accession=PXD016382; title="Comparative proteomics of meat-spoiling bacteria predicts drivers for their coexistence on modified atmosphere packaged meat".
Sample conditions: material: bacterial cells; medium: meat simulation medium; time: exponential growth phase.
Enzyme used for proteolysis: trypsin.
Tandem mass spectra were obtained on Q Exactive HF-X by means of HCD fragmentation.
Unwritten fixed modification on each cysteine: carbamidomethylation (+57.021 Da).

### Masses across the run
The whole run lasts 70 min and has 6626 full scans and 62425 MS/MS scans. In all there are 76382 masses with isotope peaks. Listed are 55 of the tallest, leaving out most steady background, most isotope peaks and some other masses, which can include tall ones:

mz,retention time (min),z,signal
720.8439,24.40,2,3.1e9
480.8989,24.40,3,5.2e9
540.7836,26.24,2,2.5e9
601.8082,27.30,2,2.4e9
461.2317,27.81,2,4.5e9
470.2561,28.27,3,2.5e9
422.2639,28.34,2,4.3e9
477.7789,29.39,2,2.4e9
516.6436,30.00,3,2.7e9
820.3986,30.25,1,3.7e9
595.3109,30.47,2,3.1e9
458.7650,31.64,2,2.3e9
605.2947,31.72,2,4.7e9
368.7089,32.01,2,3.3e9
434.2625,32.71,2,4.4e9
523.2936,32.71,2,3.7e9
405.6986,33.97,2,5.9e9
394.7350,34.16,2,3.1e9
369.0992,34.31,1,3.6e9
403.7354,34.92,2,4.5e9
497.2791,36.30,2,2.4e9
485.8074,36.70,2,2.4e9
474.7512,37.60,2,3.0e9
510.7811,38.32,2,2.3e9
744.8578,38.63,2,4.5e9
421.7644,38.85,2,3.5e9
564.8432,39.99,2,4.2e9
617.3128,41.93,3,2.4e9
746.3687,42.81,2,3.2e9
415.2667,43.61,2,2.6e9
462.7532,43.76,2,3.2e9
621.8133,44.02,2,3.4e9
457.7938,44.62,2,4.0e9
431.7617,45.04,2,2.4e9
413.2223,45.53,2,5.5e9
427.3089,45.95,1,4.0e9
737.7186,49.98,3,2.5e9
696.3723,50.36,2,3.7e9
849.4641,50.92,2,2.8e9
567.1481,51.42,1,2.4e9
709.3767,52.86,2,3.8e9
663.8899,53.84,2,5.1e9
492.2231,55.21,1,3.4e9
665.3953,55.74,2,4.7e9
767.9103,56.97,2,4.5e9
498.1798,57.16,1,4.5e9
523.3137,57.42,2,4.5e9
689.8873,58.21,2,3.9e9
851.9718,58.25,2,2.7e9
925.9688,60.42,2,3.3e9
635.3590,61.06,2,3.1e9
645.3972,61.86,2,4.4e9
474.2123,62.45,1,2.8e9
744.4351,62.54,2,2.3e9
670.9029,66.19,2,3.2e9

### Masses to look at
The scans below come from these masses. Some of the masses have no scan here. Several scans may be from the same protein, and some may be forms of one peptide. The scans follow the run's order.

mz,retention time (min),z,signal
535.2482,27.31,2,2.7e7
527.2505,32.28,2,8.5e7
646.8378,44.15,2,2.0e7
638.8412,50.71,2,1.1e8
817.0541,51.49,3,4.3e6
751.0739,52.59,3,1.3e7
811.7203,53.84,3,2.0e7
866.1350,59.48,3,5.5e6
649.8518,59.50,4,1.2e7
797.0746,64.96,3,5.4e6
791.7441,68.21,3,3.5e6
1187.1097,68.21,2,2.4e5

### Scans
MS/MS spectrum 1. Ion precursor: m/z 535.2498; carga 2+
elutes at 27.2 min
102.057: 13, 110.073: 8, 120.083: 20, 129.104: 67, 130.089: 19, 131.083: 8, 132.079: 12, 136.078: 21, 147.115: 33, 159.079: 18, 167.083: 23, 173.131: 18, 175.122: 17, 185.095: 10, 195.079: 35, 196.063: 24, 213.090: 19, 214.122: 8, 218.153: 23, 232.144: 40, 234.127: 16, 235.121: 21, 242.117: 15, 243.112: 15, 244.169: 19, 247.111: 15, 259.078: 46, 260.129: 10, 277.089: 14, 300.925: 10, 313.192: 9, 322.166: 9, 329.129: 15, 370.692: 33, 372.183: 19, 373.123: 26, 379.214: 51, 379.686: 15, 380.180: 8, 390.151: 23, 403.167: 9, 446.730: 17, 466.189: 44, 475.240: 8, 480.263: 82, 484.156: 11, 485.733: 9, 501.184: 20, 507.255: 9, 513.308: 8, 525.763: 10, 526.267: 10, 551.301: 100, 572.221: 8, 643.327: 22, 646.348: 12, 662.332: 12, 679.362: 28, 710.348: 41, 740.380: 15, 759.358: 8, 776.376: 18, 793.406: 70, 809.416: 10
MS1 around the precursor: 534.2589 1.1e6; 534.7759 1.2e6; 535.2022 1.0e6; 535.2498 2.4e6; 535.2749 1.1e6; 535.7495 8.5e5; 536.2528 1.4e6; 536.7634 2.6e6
Fragment annotation:
mz,ion
175.122,y1+
232.144,y2+
379.214,y3+
480.263,y4+
551.301,y5+
679.362,y6+
793.406,y7+
277.089,b2+
662.332,y6-NH3+
776.376,y7-NH3+
213.090,b2-CH4SO+
259.078,b2-H2O+
373.123,b3-H2O+
501.184,b4-H2O+
572.221,b5-H2O+
102.057,a1+
243.112,internal NQ
390.151,internal M(ox)NQ
120.083,F immonium
Peptide: EM(ox)NQATFGR (0.99)

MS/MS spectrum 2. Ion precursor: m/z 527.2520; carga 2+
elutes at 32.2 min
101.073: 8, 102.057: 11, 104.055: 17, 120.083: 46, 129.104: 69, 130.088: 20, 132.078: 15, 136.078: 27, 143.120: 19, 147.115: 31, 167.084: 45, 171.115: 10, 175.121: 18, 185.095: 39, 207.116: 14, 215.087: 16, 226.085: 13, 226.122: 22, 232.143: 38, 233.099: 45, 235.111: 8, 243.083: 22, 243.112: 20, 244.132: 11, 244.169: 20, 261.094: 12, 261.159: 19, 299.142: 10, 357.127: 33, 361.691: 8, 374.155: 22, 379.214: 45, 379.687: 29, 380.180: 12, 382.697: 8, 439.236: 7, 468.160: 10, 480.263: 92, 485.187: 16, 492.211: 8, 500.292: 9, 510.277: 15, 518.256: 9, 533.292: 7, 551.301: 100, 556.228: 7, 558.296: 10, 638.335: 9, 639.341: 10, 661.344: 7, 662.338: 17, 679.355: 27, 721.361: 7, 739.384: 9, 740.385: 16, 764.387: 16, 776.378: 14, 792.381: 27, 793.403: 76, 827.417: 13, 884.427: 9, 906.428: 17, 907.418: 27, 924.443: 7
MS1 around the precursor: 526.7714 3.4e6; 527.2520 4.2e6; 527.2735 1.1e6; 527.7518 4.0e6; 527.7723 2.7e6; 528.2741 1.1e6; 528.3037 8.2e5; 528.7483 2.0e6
Relative to scan 1, this peptide measures about 16.00 Da lighter. Shared peaks include that scan's y1+, y2+, y3+, y4+, y5+, y6+ and y7+. Shifted by that mass: scan 1's b2+ to 261.094.
Fragment annotation:
mz,ion
175.121,y1+
232.143,y2+
379.214,y3+
480.263,y4+
551.301,y5+
679.355,y6+
793.403,y7+
924.443,y8+
261.094,b2+
533.292,y5-H2O+
661.344,y6-H2O+
662.338,y6-NH3+
776.378,y7-NH3+
906.428,y8-H2O+
907.418,y8-NH3+
243.083,b2-H2O+
357.127,b3-H2O+
485.187,b4-H2O+
556.228,b5-H2O+
102.057,a1+
233.099,a2+
243.112,internal NQ
374.155,internal MNQ
101.073,Q immonium
104.055,M immonium
120.083,F immonium
Peptide: EMNQATFGR (0.99)

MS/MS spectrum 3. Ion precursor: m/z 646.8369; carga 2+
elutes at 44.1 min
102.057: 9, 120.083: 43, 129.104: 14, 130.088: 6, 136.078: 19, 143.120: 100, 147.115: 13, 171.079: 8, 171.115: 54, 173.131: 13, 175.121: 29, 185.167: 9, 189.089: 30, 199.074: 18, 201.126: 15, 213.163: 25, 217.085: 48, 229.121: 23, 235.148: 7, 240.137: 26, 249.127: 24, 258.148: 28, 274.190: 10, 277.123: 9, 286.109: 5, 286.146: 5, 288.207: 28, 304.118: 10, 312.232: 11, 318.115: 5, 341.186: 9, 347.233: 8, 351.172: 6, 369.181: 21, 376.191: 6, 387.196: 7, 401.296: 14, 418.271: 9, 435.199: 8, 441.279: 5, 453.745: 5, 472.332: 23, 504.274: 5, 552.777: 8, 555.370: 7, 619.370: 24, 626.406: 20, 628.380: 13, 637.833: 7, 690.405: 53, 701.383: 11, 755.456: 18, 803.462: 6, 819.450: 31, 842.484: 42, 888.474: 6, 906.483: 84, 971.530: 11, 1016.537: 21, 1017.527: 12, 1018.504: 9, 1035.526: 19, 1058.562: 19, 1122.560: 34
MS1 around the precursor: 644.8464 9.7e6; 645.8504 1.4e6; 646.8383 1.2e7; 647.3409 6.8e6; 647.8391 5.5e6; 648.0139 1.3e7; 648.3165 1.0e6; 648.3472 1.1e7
Fragment annotation:
mz,ion
175.121,y1+
288.207,y2+
401.296,y3+
472.332,y4+
619.370,y5+
690.405,y6+
819.450,y7+
906.483,y8+
453.745,y8++
1035.526,y9+
1122.560,y10+
171.115,b2+
258.148,b3+
387.196,b4+
555.370,y5-CH4SO+
626.406,y6-CH4SO+
842.484,y8-CH4SO+
888.474,y8-H2O+
971.530,y9-CH4SO+
1018.504,y9-NH3+
1058.562,y10-CH4SO+
552.777,y10-H2O++
240.137,b3-H2O+
369.181,b4-H2O+
143.120,a2+
637.833,prec-H2O++
173.131,internal LS-CO
189.089,internal SE-CO
199.074,internal SE-H2O
201.126,internal LS
217.085,internal SE
286.109,internal SES-H2O
304.118,internal SES
102.057,E immonium
Peptide: GLSESEAM(ox)AIIR (0.99)

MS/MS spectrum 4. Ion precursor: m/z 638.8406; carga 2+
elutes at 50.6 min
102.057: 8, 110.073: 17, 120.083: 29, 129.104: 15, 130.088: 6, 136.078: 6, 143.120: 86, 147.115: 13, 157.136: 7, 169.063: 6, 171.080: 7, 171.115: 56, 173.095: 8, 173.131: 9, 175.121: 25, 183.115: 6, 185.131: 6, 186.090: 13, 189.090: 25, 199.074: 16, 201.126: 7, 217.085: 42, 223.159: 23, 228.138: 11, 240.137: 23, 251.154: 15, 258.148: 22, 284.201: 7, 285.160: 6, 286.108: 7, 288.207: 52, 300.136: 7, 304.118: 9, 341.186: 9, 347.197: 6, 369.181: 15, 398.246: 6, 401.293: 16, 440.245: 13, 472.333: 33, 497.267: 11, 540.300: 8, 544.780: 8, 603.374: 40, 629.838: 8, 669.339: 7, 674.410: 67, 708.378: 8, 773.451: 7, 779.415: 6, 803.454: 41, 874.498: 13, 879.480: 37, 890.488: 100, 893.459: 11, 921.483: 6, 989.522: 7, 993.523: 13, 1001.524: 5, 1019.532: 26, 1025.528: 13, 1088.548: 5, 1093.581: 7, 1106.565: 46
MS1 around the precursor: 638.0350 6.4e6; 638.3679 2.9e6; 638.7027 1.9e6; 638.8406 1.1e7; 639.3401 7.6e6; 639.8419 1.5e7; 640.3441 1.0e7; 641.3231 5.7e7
Relative to scan 3, the neutral mass is about 15.99 Da lighter. Shared peaks include that scan's b2+, b3+, y1+, y2+, y3+ and y4+. Shifted by that mass: scan 3's y5+ to 603.374, y6+ to 674.410, y7+ to 803.454, y8+ to 890.488, y9+ to 1019.532.
Fragment annotation:
mz,ion
175.121,y1+
288.207,y2+
401.293,y3+
472.333,y4+
603.374,y5+
674.410,y6+
803.454,y7+
890.488,y8+
1019.532,y9+
1106.565,y10+
171.115,b2+
258.148,b3+
1001.524,y9-H2O+
1088.548,y10-H2O+
544.780,y10-H2O++
240.137,b3-H2O+
369.181,b4-H2O+
143.120,a2+
629.838,prec-H2O++
157.136,internal AI-CO
173.131,internal LS-CO
183.115,internal LS-H2O
185.131,internal AI
189.090,internal SE-CO
199.074,internal SE-H2O
201.126,internal LS
217.085,internal SE
286.108,internal SES-H2O
304.118,internal SES
102.057,E immonium
Peptide: GLSESEAMAIIR (0.99)

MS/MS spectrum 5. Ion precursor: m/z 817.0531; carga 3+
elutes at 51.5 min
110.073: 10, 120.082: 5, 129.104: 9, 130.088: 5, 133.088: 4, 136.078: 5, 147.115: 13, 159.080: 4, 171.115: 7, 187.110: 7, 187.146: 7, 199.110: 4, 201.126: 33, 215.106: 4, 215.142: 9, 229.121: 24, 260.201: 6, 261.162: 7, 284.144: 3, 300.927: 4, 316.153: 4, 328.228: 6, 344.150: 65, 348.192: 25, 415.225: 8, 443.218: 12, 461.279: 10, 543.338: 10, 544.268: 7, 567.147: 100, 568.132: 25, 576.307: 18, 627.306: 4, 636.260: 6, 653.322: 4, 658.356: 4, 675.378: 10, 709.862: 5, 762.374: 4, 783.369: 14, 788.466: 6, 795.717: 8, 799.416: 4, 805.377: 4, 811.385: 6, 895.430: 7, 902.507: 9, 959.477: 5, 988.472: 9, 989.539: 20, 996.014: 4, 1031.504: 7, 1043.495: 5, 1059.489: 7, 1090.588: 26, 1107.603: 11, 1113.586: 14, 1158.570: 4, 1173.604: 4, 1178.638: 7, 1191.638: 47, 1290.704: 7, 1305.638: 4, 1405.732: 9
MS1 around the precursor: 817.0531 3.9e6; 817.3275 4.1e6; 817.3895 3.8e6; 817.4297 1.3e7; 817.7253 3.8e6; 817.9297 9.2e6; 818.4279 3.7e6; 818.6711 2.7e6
Fragment annotation:
mz,ion
147.115,y1+
260.201,y2+
543.338,y4+
1107.603,y10+
1178.638,y11+
658.356,y12++
895.430,y16++
988.472,y17++
783.369,y20+++
199.110,b2+
636.260,b10++
129.104,y1-H2O+
130.088,y1-NH3+
1090.588,y10-NH3+
1043.495,y18-H2O++
171.115,a2+
795.717,prec-CH4SO+++
811.385,prec-NH3+++
110.073,H immonium
120.082,F immonium
Peptide: TPM(ox)QWTDEEHAGFTTGTPWLK (0.90)
Likely also present: DIDVTTSNLVDISNK, charge 2, m/z 817.43; its peaks: b2+ 229.121, y2+ 261.162, b3+ 344.150, y3+ 348.192, b4+ 443.218, y4+ 461.279, b5+ 544.268, y5+ 576.307, y6+ 675.378, y7+ 788.466, y8+ 902.507, b9+ 959.477, y9+ 989.539, y11+ 1191.638, y12+ 1290.704, y13+ 1405.732

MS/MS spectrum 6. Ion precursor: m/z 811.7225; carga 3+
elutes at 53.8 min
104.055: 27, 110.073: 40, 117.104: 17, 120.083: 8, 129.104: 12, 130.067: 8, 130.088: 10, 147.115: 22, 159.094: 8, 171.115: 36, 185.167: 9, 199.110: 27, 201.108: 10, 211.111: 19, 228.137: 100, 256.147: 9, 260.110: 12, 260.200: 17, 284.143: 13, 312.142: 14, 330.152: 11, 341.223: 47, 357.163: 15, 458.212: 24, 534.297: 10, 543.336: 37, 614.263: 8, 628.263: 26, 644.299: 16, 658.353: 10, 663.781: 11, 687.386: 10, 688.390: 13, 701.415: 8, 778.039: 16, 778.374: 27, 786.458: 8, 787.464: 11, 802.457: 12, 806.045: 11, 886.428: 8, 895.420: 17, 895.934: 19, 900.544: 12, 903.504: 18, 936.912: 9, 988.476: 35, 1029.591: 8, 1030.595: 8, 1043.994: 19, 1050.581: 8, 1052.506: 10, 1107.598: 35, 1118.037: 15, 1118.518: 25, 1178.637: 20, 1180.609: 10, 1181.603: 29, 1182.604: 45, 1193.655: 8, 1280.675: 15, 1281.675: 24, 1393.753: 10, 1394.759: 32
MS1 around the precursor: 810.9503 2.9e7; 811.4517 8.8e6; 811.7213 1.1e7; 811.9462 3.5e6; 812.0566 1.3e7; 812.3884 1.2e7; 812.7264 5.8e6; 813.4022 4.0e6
Against scan 5, the neutral mass is about 15.99 Da lighter. Shared peaks include scan 5's b2+, y1+, y2+, y4+, y10+, y11+, y12++ and y17++. Shifted by that mass, divided by the ion's charge: that scan's b10++ to 628.263, y20+++ to 778.039.
Fragment annotation:
mz,ion
147.115,y1+
260.200,y2+
543.336,y4+
802.457,y7+
903.504,y8+
1050.581,y9+
1107.598,y10+
1178.637,y11+
658.353,y12++
988.476,y17++
1052.506,y18++
778.039,y20+++
199.110,b2+
330.152,b3+
458.212,b4+
644.299,b5+
628.263,b10++
663.781,b11++
129.104,y1-H2O+
130.088,y1-NH3+
886.428,y16-H2O++
1043.994,y18-NH3++
312.142,b3-H2O+
936.912,b17-H2O++
171.115,a2+
806.045,prec-NH3+++
256.147,internal PW-CO
260.110,internal MQ
284.143,internal PW
357.163,internal PMQ
104.055,M immonium
110.073,H immonium
120.083,F immonium
159.094,W immonium
778.374,y20+++ isotope
Peptide: TPMQWTDEEHAGFTTGTPWLK (0.99)

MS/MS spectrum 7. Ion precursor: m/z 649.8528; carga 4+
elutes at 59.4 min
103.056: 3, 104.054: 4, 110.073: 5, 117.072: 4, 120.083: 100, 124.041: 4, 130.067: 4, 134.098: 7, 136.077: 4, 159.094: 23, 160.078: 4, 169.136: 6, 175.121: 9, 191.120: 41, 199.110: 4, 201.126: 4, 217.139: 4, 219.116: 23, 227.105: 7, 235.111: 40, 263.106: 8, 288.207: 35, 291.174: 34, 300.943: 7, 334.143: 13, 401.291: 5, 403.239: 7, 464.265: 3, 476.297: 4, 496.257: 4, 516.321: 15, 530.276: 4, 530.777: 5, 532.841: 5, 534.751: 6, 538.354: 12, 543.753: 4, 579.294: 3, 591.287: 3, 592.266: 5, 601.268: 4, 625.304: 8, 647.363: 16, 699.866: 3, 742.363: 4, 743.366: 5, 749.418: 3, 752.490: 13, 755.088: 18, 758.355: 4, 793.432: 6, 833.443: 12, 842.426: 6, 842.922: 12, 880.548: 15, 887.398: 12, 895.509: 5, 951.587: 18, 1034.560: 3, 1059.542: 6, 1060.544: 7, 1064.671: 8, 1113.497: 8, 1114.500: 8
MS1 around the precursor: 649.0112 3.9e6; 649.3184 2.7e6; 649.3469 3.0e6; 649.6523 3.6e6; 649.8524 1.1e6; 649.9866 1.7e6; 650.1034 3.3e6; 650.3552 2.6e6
Fragment annotation:
mz,ion
175.121,y1+
288.207,y2+
401.291,y3+
538.354,y4+
752.490,y6+
880.548,y7+
951.587,y8+
476.297,y8++
1064.671,y9+
532.841,y9++
895.509,y16++
755.088,y20+++
793.432,y21+++
219.116,b2+
334.143,b3+
758.355,b14-NH3++
191.120,a2+
110.073,H immonium
120.083,F immonium
136.077,Y immonium
Peptide: FADPVNYHSESATLLAQTIHLLR (0.99)

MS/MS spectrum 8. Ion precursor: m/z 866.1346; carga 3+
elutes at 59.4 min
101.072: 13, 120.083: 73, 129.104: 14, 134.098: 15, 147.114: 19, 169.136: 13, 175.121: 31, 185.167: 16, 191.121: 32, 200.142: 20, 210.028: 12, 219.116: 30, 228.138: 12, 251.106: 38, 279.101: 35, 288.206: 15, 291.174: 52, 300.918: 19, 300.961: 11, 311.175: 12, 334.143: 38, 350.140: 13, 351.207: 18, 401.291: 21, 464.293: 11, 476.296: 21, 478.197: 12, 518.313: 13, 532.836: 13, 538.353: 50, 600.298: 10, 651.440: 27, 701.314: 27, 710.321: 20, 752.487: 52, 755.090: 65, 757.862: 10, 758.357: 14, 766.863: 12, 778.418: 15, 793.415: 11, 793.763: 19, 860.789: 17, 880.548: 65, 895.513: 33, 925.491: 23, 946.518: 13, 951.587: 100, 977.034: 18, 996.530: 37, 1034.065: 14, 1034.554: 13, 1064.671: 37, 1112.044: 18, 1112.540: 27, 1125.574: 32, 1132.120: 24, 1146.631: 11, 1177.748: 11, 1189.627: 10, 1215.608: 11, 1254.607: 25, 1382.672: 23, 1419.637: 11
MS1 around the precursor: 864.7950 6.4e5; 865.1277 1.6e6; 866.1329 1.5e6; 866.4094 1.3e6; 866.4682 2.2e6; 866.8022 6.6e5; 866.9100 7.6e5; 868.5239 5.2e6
The same neutral mass as scan 7, in a different charge state and at about the same time. Recurring here: scan 7's y6+, y7+, y8+, y8++, y9+, y9++, y16++ and y20+++.
Fragment annotation:
mz,ion
175.121,y1+
288.206,y2+
401.291,y3+
538.353,y4+
651.440,y5+
752.487,y6+
880.548,y7+
951.587,y8+
476.296,y8++
1064.671,y9+
532.836,y9++
1177.748,y10+
895.513,y16++
977.034,y17++
1034.065,y18++
1132.120,y20++
755.090,y20+++
219.116,b2+
334.143,b3+
1419.637,b13+
710.321,b13++
766.863,b14++
701.314,b13-H2O++
757.862,b14-H2O++
758.357,b14-NH3++
191.121,a2+
311.175,internal PVN
101.072,Q immonium
120.083,F immonium
Peptide: FADPVNYHSESATLLAQTIHLLR (0.99)
Likely also present: DYAGAEEAFNEALGFK, charge 2, m/z 866.41; its peaks: y1+ 147.114, b2+ 279.101, b3+ 350.140, y3+ 351.207, y4+ 464.293, b5+ 478.197, y7+ 778.418, y8+ 925.491, y9+ 996.530, y10+ 1125.574, y13+ 1382.672

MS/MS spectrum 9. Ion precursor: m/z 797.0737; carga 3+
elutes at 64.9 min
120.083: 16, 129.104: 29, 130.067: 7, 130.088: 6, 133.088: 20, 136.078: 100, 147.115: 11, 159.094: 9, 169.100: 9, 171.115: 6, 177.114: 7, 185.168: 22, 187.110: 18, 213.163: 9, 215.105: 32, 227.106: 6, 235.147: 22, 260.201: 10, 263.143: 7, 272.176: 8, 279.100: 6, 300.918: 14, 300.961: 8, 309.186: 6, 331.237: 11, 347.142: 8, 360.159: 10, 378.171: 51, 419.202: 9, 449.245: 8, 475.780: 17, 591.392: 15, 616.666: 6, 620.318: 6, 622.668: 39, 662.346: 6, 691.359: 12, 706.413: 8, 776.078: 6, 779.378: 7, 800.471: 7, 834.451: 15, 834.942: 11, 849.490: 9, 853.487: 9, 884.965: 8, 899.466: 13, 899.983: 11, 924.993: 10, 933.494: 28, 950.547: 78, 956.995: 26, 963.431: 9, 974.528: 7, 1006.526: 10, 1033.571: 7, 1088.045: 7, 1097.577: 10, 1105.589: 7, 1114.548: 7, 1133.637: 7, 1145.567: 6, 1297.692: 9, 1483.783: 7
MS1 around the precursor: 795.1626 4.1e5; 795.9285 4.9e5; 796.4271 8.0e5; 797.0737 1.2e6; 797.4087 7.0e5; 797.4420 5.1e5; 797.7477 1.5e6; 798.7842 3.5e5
Fragment annotation:
mz,ion
147.115,y1+
260.201,y2+
331.237,y3+
591.392,y5+
706.413,y6+
853.487,y7+
950.547,y8+
475.780,y8++
1097.577,y9+
1297.692,y11+
1483.783,y12+
899.466,y15++
956.995,y16++
1006.526,y17++
1088.045,y18++
1145.567,y19++
215.105,b2+
378.171,b3+
129.104,y1-H2O+
130.088,y1-NH3+
933.494,y8-NH3+
924.993,y16-CH4SO++
974.528,y17-CH4SO++
360.159,b3-H2O+
187.110,a2+
235.147,internal YV-CO
263.143,internal YV
279.100,internal DY
620.318,internal PFDFL
120.083,F immonium
136.078,Y immonium
159.094,W immonium
Peptide: VDYVDGEKWSLM(ox)PFDFLALK (0.99)

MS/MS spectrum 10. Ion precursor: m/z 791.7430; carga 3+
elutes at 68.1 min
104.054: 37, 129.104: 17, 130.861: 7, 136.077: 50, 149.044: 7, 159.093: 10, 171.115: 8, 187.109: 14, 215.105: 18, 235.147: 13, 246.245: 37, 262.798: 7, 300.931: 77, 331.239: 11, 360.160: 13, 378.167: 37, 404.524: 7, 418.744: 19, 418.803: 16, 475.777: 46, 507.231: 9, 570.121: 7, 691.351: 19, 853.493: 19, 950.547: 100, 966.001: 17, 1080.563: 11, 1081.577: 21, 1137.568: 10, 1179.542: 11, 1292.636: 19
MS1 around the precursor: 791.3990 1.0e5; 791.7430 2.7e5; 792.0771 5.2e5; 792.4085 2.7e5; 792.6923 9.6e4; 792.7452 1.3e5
Relative to scan 9, this peptide measures about 15.99 Da lighter. Shared peaks include scan 9's b2+, b3+, y3+, y7+, y8+ and y8++. Moved by the same mass, divided by the ion's charge: scan 9's y9+ to 1081.577, y19++ to 1137.568.
Fragment annotation:
mz,ion
331.239,y3+
853.493,y7+
950.547,y8+
475.777,y8++
1081.577,y9+
1137.568,y19++
215.105,b2+
378.167,b3+
1179.542,b10+
1292.636,b11+
129.104,y1-H2O+
418.744,y7-NH3++
360.160,b3-H2O+
187.109,a2+
507.231,internal PFDF
691.351,internal PFDFLA
104.054,M immonium
136.077,Y immonium
159.093,W immonium
Peptide: VDYVDGEKWSLMPFDFLALK (0.90)

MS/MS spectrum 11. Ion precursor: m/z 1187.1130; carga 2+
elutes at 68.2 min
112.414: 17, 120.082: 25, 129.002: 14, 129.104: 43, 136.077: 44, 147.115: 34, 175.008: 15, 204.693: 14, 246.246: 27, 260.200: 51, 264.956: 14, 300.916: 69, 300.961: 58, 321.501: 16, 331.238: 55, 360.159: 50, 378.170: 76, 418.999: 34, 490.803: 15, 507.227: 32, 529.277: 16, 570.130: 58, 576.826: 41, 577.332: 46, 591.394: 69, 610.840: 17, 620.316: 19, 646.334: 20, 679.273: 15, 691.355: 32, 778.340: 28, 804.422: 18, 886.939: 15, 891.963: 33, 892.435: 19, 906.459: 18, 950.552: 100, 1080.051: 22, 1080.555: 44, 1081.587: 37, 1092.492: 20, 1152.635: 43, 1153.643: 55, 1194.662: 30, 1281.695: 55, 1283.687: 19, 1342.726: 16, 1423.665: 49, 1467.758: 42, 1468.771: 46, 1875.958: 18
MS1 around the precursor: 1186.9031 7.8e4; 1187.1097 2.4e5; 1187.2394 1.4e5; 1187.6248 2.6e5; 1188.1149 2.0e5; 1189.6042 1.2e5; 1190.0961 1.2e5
The same neutral mass as scan 10, in a different charge state and at about the same time. The peaks in common include that scan's b3+, y3+, y8+ and y9+.
Fragment annotation:
mz,ion
147.115,y1+
260.200,y2+
331.238,y3+
591.394,y5+
950.552,y8+
1081.587,y9+
1194.662,y10+
1281.695,y11+
1467.758,y12+
1080.051,y18++
378.170,b3+
778.340,b7+
1092.492,b9+
1423.665,b12+
129.104,y1-H2O+
360.159,b3-H2O+
507.227,internal PFDF
620.316,internal PFDFL
691.355,internal PFDFLA
120.082,F immonium
136.077,Y immonium
1080.555,y18++ isotope
1468.771,y12+ isotope
Peptide: VDYVDGEKWSLMPFDFLALK (0.99)

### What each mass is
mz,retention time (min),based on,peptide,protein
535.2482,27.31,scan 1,EM(ox)NQATFGR,treC
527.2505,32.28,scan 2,EMNQATFGR,treC
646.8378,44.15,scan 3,GLSESEAM(ox)AIIR,treC
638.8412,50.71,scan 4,GLSESEAMAIIR,treC
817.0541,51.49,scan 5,TPM(ox)QWTDEEHAGFTTGTPWLK,treC
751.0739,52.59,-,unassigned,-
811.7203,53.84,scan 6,TPMQWTDEEHAGFTTGTPWLK,treC
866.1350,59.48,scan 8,FADPVNYHSESATLLAQTIHLLR,treC
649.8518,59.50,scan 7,FADPVNYHSESATLLAQTIHLLR,treC
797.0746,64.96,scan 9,VDYVDGEKWSLM(ox)PFDFLALK,treC
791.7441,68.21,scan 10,VDYVDGEKWSLMPFDFLALK,treC
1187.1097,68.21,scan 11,VDYVDGEKWSLMPFDFLALK,treC

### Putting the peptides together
- Scans 1, 2, 3, 4, 5, 6, 7, 8, 9, 10 and 11: 5 peptides of Alpha,alpha-phosphotrehalase (treC, A0AAW9K4P6). These scans cover residues 233-241, 281-300, 333-355, 395-406 and 415-435 of its 552 residues.